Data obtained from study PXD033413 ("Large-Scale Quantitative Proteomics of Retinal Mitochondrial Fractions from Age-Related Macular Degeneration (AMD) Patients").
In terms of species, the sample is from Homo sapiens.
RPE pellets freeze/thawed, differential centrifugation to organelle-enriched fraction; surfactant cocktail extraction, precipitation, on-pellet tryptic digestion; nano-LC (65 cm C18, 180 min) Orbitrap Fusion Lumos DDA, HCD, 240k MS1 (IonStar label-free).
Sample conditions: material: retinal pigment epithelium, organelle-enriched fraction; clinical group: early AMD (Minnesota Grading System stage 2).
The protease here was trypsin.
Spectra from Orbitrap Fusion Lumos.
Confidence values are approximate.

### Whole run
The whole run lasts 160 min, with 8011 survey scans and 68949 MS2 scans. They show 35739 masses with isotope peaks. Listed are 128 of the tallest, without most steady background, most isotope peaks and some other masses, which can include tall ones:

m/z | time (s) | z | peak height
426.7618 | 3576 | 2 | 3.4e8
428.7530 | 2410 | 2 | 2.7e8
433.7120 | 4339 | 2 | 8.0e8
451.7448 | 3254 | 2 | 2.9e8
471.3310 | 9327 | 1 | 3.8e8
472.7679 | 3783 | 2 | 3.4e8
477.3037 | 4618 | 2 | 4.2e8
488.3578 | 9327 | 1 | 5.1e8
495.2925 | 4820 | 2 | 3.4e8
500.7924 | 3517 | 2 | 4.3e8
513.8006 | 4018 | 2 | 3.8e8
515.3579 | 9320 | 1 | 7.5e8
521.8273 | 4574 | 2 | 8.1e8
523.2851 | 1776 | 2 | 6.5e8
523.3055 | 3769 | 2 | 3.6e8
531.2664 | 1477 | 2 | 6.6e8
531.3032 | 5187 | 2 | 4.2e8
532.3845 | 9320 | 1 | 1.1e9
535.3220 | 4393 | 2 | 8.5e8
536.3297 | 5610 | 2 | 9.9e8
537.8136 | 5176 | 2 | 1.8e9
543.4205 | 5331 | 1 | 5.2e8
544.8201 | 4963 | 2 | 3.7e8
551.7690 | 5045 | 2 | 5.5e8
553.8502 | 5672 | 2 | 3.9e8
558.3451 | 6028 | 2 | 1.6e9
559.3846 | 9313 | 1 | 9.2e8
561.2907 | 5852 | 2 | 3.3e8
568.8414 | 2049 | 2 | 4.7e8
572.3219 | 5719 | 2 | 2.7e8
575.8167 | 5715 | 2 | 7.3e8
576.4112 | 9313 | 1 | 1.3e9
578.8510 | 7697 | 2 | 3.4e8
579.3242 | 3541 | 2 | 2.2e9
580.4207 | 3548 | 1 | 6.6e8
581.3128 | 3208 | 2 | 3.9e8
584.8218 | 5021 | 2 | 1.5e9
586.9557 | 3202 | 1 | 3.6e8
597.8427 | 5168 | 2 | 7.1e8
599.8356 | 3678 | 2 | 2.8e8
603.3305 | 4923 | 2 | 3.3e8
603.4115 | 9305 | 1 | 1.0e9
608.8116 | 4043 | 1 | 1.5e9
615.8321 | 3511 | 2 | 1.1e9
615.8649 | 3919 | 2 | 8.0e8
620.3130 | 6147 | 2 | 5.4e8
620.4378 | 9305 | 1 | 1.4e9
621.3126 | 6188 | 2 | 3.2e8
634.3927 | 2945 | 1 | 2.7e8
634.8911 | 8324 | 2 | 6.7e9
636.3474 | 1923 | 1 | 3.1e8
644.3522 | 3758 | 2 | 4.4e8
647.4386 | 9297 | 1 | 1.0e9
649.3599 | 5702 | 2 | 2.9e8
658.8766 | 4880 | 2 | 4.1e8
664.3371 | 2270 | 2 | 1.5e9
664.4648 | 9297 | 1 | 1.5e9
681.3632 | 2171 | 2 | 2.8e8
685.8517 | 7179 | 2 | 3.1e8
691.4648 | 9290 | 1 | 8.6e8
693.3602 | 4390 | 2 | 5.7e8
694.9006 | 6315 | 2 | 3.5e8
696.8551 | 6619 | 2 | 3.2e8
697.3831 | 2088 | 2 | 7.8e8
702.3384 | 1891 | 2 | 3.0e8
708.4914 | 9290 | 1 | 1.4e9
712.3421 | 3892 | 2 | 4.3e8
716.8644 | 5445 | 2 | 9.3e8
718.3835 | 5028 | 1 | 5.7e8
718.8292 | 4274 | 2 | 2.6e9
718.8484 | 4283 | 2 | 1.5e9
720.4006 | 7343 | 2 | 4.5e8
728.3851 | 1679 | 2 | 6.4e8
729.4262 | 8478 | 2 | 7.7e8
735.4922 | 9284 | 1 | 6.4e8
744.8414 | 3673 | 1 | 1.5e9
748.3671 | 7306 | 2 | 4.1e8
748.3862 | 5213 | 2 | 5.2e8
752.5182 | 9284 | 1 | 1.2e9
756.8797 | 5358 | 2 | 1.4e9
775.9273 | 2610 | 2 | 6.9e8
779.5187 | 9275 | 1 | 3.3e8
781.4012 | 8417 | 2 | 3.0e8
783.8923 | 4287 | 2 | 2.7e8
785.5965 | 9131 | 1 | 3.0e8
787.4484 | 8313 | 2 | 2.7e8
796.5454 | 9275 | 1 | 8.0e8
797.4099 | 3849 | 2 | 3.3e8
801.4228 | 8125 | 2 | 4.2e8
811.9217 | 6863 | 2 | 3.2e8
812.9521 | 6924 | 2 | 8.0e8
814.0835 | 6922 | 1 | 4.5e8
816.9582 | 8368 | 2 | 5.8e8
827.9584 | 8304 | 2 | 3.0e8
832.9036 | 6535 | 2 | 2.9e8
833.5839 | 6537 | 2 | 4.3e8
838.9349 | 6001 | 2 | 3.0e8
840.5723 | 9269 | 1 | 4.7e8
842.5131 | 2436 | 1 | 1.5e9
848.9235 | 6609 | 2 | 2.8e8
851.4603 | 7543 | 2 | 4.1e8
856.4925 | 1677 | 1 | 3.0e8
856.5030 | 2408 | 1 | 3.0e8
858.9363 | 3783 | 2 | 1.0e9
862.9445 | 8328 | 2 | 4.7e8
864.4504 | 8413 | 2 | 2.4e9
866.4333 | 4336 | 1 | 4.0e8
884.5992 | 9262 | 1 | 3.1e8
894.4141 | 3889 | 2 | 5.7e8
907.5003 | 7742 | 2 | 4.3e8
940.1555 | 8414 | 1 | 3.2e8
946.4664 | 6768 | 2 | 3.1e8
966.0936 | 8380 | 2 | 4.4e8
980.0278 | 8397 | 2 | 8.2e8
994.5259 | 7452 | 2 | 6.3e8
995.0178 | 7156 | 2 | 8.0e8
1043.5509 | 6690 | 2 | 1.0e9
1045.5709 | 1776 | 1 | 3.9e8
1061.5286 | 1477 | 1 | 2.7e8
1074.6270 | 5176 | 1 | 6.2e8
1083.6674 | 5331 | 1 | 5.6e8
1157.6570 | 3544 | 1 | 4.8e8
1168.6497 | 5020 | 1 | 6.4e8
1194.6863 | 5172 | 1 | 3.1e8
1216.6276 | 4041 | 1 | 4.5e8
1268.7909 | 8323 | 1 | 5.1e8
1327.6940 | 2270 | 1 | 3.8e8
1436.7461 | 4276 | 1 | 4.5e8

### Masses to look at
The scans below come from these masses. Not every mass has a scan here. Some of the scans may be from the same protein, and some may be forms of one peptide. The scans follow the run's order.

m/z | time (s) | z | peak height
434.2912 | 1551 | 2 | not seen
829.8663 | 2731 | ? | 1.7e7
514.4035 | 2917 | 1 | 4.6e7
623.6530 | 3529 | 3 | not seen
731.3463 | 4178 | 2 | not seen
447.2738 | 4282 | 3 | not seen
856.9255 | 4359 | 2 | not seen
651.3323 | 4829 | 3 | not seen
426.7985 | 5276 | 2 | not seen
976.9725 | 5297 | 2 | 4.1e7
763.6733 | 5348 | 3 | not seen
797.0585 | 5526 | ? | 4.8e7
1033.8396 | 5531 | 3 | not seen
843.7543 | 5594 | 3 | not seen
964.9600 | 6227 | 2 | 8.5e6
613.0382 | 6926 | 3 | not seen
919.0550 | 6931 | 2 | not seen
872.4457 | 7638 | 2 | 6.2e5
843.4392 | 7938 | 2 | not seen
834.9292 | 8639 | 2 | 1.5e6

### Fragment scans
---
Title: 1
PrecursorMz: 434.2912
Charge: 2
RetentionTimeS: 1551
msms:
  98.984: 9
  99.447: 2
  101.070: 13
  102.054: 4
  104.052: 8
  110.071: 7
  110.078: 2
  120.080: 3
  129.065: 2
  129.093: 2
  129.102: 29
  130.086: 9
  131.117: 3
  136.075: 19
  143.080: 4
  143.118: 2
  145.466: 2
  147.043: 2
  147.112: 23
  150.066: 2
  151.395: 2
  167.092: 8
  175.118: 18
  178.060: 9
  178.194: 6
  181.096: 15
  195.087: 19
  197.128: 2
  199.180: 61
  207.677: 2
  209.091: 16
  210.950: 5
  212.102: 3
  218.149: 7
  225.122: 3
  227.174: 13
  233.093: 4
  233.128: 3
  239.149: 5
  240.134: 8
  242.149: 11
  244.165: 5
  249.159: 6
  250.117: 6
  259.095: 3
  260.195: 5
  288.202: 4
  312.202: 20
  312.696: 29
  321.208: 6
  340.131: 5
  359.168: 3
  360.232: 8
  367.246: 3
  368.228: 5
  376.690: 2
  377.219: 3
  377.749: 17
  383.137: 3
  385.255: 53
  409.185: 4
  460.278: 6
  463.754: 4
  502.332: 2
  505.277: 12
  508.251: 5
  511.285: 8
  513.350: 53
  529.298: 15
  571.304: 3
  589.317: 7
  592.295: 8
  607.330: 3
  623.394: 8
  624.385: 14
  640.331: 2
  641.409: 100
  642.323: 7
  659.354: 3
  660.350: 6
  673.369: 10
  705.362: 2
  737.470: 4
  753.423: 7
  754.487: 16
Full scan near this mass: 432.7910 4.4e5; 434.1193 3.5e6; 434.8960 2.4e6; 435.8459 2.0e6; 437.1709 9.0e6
Best candidate: LLQKPLR
Reliability: 99%
Alternatives: none
Annotation:
* 101.070 = Imm-Q
* 175.118 = y1
* 199.180 = a2
* 227.174 = b2
* 242.149 = internal-LQ
* 288.202 = y2
* 312.696 = y5-NH3++
* 321.208 = y5++
* 367.246 = y3-H2O
* 368.228 = y3-NH3
* 377.749 = y6++
* 385.255 = y3
* 513.350 = y4
* 624.385 = y5-NH3
* 641.409 = y5
* 737.470 = y6-NH3
* 754.487 = y6

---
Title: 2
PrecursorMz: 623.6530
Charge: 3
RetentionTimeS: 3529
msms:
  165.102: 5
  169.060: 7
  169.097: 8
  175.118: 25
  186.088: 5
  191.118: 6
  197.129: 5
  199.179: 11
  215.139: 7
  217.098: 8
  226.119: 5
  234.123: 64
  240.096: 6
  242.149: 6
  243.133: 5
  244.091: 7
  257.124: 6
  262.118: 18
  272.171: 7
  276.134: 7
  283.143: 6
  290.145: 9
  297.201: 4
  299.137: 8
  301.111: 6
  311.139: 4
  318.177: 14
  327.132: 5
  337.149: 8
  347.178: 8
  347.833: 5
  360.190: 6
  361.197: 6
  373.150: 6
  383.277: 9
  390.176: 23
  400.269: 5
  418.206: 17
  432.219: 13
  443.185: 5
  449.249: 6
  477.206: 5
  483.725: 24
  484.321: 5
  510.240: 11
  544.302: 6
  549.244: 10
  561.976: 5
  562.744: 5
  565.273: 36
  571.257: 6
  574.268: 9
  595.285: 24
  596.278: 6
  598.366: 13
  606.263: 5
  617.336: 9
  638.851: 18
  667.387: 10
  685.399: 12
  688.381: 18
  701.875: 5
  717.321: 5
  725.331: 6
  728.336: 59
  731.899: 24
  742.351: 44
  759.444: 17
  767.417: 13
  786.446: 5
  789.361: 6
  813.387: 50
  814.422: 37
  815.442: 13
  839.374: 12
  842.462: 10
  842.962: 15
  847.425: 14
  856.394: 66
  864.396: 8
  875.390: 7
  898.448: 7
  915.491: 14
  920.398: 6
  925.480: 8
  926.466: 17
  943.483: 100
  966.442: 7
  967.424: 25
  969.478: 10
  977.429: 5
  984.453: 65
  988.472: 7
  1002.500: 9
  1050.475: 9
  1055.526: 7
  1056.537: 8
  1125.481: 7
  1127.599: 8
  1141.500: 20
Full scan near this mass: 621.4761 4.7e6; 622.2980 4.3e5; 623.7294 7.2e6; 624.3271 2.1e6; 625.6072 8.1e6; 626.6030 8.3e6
Best candidate: RLITNSEEIAFYNGNK
Reliability: 99%
Alternatives: none
Annotation:
* 318.177 = y3
* 383.277 = b3
* 432.219 = y4
* 484.321 = b4
* 595.285 = y5
* 598.366 = b5
* 667.387 = b6-H2O
* 685.399 = b6
* 725.331 = y6-NH3
* 742.351 = y6
* 813.387 = y7
* 915.491 = a8
* 925.480 = b8-H2O
* 926.466 = y8
* 943.483 = b8
* 1127.599 = b10

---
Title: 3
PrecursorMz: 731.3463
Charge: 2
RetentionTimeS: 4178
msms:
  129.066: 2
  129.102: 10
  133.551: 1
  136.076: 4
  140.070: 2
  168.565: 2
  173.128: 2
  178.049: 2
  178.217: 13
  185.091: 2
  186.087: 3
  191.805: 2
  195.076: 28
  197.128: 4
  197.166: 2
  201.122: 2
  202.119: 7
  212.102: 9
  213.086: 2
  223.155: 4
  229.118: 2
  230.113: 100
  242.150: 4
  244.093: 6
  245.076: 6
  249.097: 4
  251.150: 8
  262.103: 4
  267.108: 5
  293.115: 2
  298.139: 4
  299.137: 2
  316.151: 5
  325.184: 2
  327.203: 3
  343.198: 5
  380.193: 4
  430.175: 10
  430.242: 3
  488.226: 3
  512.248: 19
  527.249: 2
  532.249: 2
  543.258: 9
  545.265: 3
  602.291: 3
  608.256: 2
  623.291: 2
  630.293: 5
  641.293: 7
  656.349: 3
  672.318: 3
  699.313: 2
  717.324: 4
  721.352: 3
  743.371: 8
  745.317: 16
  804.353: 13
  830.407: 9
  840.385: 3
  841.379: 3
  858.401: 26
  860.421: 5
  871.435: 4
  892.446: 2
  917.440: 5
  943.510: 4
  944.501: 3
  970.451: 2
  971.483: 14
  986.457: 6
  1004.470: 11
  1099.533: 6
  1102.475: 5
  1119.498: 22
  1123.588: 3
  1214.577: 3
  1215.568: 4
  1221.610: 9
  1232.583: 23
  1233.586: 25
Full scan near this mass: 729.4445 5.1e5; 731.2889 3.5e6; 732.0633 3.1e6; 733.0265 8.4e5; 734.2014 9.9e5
Best candidate: TQIDSLYEHIQD
Reliability: 99%
Alternatives: none
Annotation:
* 136.076 = Imm-Y
* 173.128 = internal-SL-CO
* 201.122 = internal-SL
* 202.119 = a2
* 212.102 = b2-H2O
* 213.086 = b2-NH3
* 223.155 = internal-HI-CO
* 229.118 = internal-ID
* 230.113 = b2
* 242.150 = internal-QI
* 244.093 = y2-H2O
* 245.076 = y2-NH3
* 249.097 = internal-EH-H2O
* 251.150 = internal-HI
* 262.103 = y2
* 267.108 = internal-EH
* 293.115 = internal-YE
* 298.139 = internal-IDS-H2O
* 316.151 = internal-IDS
* 325.184 = b3-H2O
* 343.198 = b3
* 380.193 = internal-EHI
* 430.175 = internal-YEH
* 512.248 = y4
* 527.249 = b5-H2O
* 543.258 = internal-LYEH
* 641.293 = y5
* 804.353 = y6
* 917.440 = y7
* 986.457 = y8-H2O
* 1004.470 = y8
* 1102.475 = y9-NH3
* 1119.498 = y9
* 1214.577 = y10-H2O
* 1232.583 = y10
* 1233.586 = y10 13C

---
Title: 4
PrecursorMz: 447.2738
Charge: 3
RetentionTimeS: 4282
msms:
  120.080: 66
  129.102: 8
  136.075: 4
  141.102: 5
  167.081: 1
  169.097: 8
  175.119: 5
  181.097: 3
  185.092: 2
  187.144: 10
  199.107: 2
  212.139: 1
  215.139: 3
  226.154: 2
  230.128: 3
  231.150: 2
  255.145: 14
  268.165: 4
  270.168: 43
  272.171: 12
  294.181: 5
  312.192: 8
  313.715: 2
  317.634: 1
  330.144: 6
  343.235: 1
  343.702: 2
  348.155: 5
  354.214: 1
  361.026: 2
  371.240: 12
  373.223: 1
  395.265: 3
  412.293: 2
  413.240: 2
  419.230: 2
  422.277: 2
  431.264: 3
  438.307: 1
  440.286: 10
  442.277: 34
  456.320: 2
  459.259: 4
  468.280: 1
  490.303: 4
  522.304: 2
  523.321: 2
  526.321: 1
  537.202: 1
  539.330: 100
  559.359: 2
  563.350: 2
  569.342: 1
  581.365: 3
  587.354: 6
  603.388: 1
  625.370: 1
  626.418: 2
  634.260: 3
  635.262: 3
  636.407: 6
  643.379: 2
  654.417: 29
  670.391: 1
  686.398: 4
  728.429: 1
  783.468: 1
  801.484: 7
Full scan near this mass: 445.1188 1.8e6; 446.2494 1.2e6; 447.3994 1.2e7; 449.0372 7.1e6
Best candidate: TLKPTLFPAVPR
Reliability: 99%
Alternatives: none
Annotation:
* 120.080 = Imm-F
* 141.102 = internal-PA-CO
* 169.097 = internal-PA
* 175.119 = y1
* 181.097 = internal-PT-H2O
* 187.144 = a2
* 199.107 = internal-PT
* 215.139 = b2
* 226.154 = internal-KP
* 255.145 = y2-NH3
* 268.165 = internal-PAV
* 270.168 = y5++
* 272.171 = y2
* 294.181 = internal-PTL-H2O
* 312.192 = internal-PTL
* 343.235 = b3
* 343.702 = y6++
* 354.214 = y3-NH3
* 371.240 = y3
* 412.293 = a4
* 422.277 = b4-H2O
* 440.286 = b4
* 442.277 = y4
* 459.259 = internal-PTLF
* 522.304 = y5-NH3
* 523.321 = b5-H2O
* 539.330 = y5
* 636.407 = b6-H2O
* 654.417 = b6
* 686.398 = y6
* 783.468 = b7-H2O
* 801.484 = b7

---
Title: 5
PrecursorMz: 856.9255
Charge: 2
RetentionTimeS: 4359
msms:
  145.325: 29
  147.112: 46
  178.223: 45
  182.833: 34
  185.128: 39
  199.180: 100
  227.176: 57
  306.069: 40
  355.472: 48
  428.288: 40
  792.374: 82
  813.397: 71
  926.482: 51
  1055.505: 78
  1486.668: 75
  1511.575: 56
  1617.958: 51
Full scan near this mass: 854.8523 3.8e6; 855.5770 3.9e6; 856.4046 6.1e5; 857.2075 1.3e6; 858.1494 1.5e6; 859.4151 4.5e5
Against scan 2, the neutral mass is about 156.10 Da lighter. Shared peaks include that scan's y7 and y8. Shifted by that mass: scan 2's b3 to 227.176 (b2 here).
Best candidate: LITNSEEIAFYNGNK
Reliability: 90%
Alternatives: none
Annotation:
* 147.112 = y1
* 185.128 = internal-IA
* 199.180 = a2
* 227.176 = b2
* 813.397 = y7
* 926.482 = y8
* 1055.505 = y9
* 1486.668 = y13

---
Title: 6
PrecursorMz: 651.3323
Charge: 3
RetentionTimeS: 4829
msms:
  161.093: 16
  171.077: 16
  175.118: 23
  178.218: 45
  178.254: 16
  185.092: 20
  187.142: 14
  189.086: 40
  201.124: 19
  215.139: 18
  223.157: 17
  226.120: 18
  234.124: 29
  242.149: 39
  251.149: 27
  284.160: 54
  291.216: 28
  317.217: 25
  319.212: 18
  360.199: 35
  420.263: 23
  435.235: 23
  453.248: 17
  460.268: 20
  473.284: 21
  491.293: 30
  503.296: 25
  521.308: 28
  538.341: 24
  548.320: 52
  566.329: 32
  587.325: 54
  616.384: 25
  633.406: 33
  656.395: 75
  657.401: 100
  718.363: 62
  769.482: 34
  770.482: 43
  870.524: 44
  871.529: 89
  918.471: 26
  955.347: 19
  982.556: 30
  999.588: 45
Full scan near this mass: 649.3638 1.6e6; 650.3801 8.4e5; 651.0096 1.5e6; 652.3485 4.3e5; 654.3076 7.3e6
Best candidate: KKENELYESLMNIANR
Reliability: 90%
Alternatives: none
Annotation:
* 175.118 = y1
* 360.199 = y3
* 453.248 = b7++
* 473.284 = y4
* 587.325 = y5
* 718.363 = y6
* 918.471 = y8
Looks chimeric with: STLQTLPEIVAK (2+, m/z 650.38): b2 189.086, y3 317.217, y6 656.395, y7 769.482, y8 870.524

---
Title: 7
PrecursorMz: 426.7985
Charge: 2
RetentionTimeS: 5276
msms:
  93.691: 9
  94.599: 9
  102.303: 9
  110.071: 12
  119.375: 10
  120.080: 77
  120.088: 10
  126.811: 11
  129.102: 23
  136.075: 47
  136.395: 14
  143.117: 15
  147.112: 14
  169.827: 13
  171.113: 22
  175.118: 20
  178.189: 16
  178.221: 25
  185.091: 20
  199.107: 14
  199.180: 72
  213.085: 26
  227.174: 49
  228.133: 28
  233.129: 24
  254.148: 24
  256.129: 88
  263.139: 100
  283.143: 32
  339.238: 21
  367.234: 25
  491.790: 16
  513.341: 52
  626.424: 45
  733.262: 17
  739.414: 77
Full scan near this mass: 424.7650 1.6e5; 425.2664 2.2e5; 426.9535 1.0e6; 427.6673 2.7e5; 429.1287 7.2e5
Best candidate: LLLPGVIK
Reliability: 55%
Alternatives: anything else [45%]
Annotation:
* 129.102 = y1-H2O
* 147.112 = y1
* 199.180 = a2
* 227.174 = b2
* 254.148 = internal-PGV
* 367.234 = internal-LPGV
* 513.341 = y5
* 626.424 = y6

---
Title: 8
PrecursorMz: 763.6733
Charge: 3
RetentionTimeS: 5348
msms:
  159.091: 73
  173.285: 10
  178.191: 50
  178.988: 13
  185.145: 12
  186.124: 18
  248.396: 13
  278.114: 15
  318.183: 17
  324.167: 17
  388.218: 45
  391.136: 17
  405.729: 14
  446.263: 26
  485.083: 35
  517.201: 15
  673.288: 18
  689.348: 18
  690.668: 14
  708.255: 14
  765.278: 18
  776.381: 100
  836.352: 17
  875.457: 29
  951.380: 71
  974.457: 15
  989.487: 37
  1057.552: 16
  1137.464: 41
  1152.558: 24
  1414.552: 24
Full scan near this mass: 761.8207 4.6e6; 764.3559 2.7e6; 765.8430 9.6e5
Best candidate: SVHSFDYDWYNVSDQADLK
Reliability: 99%
Alternatives: none
Annotation:
* 159.091 = Imm-W
* 278.114 = internal-YN
* 324.167 = b3
* 446.263 = y4
* 673.288 = b6
* 689.348 = y6
* 776.381 = y7
* 836.352 = b7
* 875.457 = y8
* 951.380 = b8
* 989.487 = y9
* 1137.464 = b9
* 1152.558 = y10
* 1414.552 = b11

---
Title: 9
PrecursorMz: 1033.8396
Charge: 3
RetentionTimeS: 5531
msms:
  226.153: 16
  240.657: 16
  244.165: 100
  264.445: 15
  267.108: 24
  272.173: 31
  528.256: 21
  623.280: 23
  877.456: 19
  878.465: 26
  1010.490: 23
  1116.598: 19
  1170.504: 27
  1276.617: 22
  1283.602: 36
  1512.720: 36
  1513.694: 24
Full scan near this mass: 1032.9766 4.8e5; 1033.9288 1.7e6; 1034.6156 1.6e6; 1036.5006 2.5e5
Best candidate: EHFRKPVPPSPEDLSVIC(cam)FTSGTTGDPK at M+1
Reliability: 60%
Alternatives: anything else [40%]
Annotation:
* 226.153 = y2-H2O
* 244.165 = y2
* 267.108 = b2
* 877.456 = b7-NH3
* 878.465 = b7-NH3 13C
* 1010.490 = y10
* 1170.504 = y11
* 1283.602 = y12

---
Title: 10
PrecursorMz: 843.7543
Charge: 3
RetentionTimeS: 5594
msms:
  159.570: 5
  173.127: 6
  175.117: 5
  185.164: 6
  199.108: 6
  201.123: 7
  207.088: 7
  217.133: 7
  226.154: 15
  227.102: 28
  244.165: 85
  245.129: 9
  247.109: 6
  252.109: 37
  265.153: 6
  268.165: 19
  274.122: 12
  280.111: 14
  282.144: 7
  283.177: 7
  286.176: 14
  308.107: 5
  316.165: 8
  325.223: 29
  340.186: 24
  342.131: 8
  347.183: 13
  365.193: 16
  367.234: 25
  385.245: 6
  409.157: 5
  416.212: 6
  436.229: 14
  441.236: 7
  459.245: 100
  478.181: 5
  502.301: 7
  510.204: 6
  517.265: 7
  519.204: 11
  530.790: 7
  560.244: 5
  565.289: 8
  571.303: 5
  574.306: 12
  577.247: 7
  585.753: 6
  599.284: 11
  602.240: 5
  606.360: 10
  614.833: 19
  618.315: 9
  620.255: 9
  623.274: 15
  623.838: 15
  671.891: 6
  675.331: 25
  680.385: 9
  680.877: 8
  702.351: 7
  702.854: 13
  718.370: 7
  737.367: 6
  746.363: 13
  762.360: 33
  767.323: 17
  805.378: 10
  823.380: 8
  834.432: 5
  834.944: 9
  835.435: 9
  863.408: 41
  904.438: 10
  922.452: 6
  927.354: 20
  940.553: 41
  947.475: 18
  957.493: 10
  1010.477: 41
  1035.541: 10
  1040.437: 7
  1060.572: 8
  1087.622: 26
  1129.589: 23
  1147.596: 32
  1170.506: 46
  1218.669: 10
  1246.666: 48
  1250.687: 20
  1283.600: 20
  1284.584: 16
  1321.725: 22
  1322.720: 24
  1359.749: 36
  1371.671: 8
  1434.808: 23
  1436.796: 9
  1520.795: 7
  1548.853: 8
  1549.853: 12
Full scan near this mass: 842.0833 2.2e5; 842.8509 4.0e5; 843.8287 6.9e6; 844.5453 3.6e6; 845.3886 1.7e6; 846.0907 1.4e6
Best candidate: KPVPPSPEDLSVIC(cam)FTSGTTGDPK
Reliability: 99%
Alternatives: none
Annotation:
* 173.127 = internal-LS-CO
* 199.108 = internal-PE-CO
* 201.123 = internal-LS
* 226.154 = b2
* 227.102 = internal-PE
* 244.165 = y2
* 274.122 = internal-IC(cam)
* 280.111 = internal-C(cam)F-CO
* 282.144 = internal-PPS
* 308.107 = internal-C(cam)F
* 325.223 = b3
* 342.131 = internal-PED
* 416.212 = y4
* 502.301 = b5-NH3
* 517.265 = y5
* 530.790 = b10++
* 565.289 = b11-H2O++
* 574.306 = b11++
* 577.247 = y11-NH3++
* 585.753 = y11++
* 606.360 = b6
* 614.833 = b12-H2O++
* 618.315 = y6
* 623.838 = b12++
* 675.331 = y7
* 680.385 = b13++
* 762.360 = y8
* 863.408 = y9
* 947.475 = b9
* 1010.477 = y10
* 1060.572 = b10
* 1129.589 = b11-H2O
* 1147.596 = b11
* 1170.506 = y11
* 1218.669 = a12
* 1246.666 = b12
* 1283.600 = y12
* 1359.749 = b13
Looks chimeric with: HNIAYFPQIVSVAAR (2+, m/z 843.46): y1 175.117, b2 252.109, b3 365.193, b4 436.229, b6 746.363, y9 940.553, y10 1087.622, y11 1250.687, y12 1321.725, y13 1434.808, y14 1548.853

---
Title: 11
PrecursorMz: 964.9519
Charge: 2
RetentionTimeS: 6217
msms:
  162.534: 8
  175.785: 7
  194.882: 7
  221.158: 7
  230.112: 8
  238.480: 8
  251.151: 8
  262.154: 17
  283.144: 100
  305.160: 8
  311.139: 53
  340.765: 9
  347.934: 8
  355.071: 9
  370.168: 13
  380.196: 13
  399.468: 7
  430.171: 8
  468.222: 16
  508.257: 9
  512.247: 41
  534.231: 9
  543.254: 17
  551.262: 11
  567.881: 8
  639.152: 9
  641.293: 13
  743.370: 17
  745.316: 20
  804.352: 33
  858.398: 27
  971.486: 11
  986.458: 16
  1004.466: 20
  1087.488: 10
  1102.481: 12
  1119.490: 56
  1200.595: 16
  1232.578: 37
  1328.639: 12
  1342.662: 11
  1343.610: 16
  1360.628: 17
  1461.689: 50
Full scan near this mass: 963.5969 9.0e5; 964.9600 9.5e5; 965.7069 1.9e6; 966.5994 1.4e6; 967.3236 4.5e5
Against scan 3, the neutral mass is about 467.21 Da heavier. Shared peaks include scan 3's y4, y5, y6, y8, y9 and y10.
Best candidate: YFRTQ(deam)IDSLYEHIQD
Reliability: 85%
Alternatives: anything else [15%]
Annotation:
* 251.151 = internal-HI
* 283.144 = a2
* 311.139 = b2
* 380.196 = internal-EHI
* 430.171 = internal-YEH
* 512.247 = y4
* 543.254 = internal-LYEH
* 551.262 = b4-NH3
* 641.293 = y5
* 804.352 = y6
* 986.458 = y8-H2O
* 1004.466 = y8
* 1102.481 = y9-NH3
* 1119.490 = y9
* 1232.578 = y10
* 1343.610 = y11-H2O

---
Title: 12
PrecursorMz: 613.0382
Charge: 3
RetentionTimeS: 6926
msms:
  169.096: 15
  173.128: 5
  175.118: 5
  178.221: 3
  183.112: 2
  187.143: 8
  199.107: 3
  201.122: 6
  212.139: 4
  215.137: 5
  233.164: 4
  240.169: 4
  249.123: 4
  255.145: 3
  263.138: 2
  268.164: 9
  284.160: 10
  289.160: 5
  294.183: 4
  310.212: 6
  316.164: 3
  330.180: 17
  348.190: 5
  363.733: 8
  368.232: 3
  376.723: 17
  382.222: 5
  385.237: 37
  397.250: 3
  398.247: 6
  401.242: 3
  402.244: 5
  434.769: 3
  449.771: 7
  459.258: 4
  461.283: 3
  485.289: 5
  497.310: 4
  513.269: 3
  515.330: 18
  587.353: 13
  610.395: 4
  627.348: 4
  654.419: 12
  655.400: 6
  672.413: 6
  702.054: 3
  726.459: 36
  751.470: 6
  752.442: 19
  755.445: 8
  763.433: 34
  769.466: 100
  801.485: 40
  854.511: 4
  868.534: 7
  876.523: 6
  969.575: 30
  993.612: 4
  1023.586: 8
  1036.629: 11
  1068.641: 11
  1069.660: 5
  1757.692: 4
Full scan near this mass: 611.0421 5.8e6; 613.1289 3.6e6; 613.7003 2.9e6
Relative to scan 4, this peptide measures about 497.29 Da heavier. The peaks in common include scan 4's b2, b6, b7 and y1. Shifted by that mass: scan 4's y2 to 769.466 (y6 here), y3 to 868.534 (y7 here), y5 to 1036.629 (y9 here).
Best candidate: TLKPTLFPAVPR(cit)LLNR
Reliability: 90%
Alternatives: none
Annotation:
* 169.096 = internal-PA
* 175.118 = y1
* 187.143 = a2
* 199.107 = internal-PT
* 215.137 = b2
* 255.145 = internal-PR(cit)
* 268.164 = internal-PAV
* 289.160 = y2
* 316.164 = internal-FPA
* 376.723 = y6-NH3++
* 385.237 = y6++
* 401.242 = b7++
* 402.244 = y3
* 434.769 = y7++
* 449.771 = b8++
* 459.258 = internal-PTLF
* 485.289 = b9++
* 515.330 = y4
* 627.348 = internal-PTLFPA
* 654.419 = b6
* 672.413 = y5
* 752.442 = y6-NH3
* 769.466 = y6
* 801.485 = b7
* 868.534 = y7
* 969.575 = b9
* 1036.629 = y9
* 1068.641 = b10

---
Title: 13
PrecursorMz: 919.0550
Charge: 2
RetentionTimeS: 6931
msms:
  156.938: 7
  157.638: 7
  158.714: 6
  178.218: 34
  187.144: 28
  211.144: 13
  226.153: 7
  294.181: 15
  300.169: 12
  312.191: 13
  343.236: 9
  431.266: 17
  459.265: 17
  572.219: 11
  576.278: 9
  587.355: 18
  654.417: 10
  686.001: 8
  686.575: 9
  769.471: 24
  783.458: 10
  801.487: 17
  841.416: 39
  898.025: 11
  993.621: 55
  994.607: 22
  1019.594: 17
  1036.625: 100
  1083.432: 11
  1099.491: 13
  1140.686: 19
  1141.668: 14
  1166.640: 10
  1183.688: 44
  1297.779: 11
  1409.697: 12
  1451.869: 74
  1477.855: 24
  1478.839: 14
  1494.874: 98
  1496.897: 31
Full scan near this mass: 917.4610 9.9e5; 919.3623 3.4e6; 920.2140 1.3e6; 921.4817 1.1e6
Best candidate: TLKPTLFPAVPR(cit)LLNR
Reliability: 30%
Alternatives: TLKPTLFPAVPRLLN(deam)R [20%]; anything else [50%]
Annotation under the best match:
* 187.144 = a2
* 226.153 = internal-KP
* 294.181 = internal-PTL-H2O
* 312.191 = internal-PTL
* 343.236 = b3
* 654.417 = b6
* 769.471 = y6
* 801.487 = b7
* 1019.594 = y9-NH3
* 1036.625 = y9
* 1183.688 = y10
* 1477.855 = y13-NH3
* 1494.874 = y13

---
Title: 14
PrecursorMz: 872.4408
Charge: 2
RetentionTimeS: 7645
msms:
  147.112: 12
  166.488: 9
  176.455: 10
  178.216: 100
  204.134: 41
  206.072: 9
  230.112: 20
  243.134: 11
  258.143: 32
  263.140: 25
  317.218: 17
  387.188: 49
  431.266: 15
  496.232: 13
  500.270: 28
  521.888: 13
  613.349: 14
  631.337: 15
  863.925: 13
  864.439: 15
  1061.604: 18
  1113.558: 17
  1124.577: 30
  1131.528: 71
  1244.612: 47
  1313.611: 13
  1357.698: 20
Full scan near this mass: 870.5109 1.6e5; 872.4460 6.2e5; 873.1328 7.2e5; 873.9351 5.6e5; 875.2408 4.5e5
Best candidate: SGIEILSLYDAENLGK with a sodium ion in place of a proton (+21.982 Da) (unlocalised)
Reliability: 90%
Alternatives: none
Annotation:
* 147.112 = y1
* 204.134 = y2
* 243.134 = internal-IE
* 258.143 = b3
* 317.218 = y3
* 387.188 = b4
* 431.266 = y4
* 500.270 = b5
* 613.349 = b6
* 631.337 = y6
* 863.925 = precursor-NH3++
* 1113.558 = b10
* 1131.528 = y10
* 1244.612 = y11
* 1313.611 = b12
* 1357.698 = y12

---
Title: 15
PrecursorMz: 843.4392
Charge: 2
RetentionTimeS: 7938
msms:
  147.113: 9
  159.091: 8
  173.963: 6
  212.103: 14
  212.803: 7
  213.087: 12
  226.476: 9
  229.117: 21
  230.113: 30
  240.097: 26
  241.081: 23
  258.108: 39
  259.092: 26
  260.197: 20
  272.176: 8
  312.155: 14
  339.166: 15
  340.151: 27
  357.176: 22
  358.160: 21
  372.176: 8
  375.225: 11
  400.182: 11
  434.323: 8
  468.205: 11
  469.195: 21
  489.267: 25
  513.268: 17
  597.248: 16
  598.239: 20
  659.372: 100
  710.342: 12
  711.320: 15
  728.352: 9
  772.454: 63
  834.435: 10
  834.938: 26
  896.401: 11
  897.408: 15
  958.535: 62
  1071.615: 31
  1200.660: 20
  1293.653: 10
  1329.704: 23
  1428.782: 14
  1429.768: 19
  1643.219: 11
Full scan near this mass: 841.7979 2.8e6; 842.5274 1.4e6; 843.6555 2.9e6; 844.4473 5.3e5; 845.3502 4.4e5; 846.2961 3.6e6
Best candidate: QEVEELWIGLNDLK
Reliability: 99%
Alternatives: none
Annotation:
* 147.113 = y1
* 159.091 = Imm-W
* 229.117 = internal-EV
* 230.113 = a2
* 240.097 = b2-H2O
* 241.081 = b2-NH3
* 258.108 = b2
* 259.092 = internal-EE
* 260.197 = y2
* 339.166 = b3-H2O
* 340.151 = b3-NH3
* 357.176 = b3
* 358.160 = internal-EVE
* 372.176 = internal-EEL
* 375.225 = y3
* 400.182 = internal-GLND
* 468.205 = b4-H2O
* 469.195 = b4-NH3
* 489.267 = y4
* 597.248 = b5-H2O
* 598.239 = b5-NH3
* 659.372 = y6
* 710.342 = b6-H2O
* 711.320 = b6-NH3
* 728.352 = b6
* 772.454 = y7
* 834.435 = precursor-H2O++
* 958.535 = y8
* 1071.615 = y9
* 1200.660 = y10
* 1293.653 = b11-H2O
* 1329.704 = y11
* 1428.782 = y12

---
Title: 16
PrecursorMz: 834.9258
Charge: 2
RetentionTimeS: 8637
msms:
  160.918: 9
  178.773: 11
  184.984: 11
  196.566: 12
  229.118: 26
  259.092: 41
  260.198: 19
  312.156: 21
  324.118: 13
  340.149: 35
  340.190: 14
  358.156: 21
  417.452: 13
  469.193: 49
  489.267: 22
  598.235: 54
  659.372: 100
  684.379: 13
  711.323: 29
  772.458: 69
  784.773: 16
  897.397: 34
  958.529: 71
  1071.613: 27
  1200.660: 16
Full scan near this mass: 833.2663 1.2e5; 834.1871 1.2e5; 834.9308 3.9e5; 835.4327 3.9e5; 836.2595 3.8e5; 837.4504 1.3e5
Relative to scan 15, this peptide measures about 17.03 Da lighter. Recurring here: scan 15's y2, y4, y6, y7, y8, y9 and y10. Shifted by that mass: that scan's b3 to 340.149, b6 to 711.323.
Best candidate: (pyro)-QEVEELWIGLNDLK
Reliability: 99%
Alternatives: none
Annotation:
* 229.118 = internal-EV
* 259.092 = internal-EE
* 260.198 = y2
* 312.156 = a3
* 340.149 = b3
* 469.193 = b4
* 489.267 = y4
* 598.235 = b5
* 659.372 = y6
* 711.323 = b6
* 772.458 = y7
* 897.397 = b7
* 958.529 = y8
* 1071.613 = y9
* 1200.660 = y10

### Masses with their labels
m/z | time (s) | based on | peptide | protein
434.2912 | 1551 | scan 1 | LLQKPLR | MRC2
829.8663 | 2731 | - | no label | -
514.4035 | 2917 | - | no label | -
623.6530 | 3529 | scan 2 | RLITNSEEIAFYNGNK | ABCD3
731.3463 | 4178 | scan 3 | TQIDSLYEHIQD | ACSL5
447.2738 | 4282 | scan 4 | TLKPTLFPAVPR | ACSL5
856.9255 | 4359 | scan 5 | LITNSEEIAFYNGNK | ABCD3
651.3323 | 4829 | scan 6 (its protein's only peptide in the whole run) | KKENELYESLMNIANR | DSTYK (rests on one peptide)
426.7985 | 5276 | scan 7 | LLLPGVIK (uncertain) | LIG3, if the peptide is right
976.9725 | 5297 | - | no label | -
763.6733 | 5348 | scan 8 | SVHSFDYDWYNVSDQADLK | GPR137B
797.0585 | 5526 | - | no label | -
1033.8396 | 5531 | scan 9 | EHFRKPVPPSPEDLSVIC(cam)FTSGTTGDPK at M+1 (uncertain) | ACSL5, if the peptide is right
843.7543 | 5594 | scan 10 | KPVPPSPEDLSVIC(cam)FTSGTTGDPK | ACSL5
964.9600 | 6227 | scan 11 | YFRTQ(deam)IDSLYEHIQD | ACSL5
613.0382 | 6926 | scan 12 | TLKPTLFPAVPR(cit)LLNR | ACSL5
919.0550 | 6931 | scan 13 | TLKPTLFPAVPR(cit)LLNR (only a guess) | ACSL5, if the peptide is right
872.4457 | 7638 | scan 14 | SGIEILSLYDAENLGK + a sodium ion in place of a proton (+21.982 Da) (site open) | ACSL5
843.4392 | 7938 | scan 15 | QEVEELWIGLNDLK | MRC2
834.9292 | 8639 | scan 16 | (pyro)-QEVEELWIGLNDLK | MRC2

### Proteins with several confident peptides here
- Scans 1, 15 and 16: 2 peptides of C-type mannose receptor 2 (MRC2, Q9UBG0). These scans cover residues 435-448 and 1139-1145 of its 1479 residues.
- Scans 2 and 5: 2 peptides of ATP-binding cassette sub-family D member 3 (ABCD3, P28288). These scans cover residues 271-286 of its 659 residues.
- Scans 3, 4, 10, 11, 12 and 14: 6 peptides of Long-chain-fatty-acid--CoA ligase 5 (ACSL5, Q9ULC5). These scans cover residues 226-241, 246-269, 342-357 and 669-683 of its 683 residues. Scans 9 and 13 may belong here too.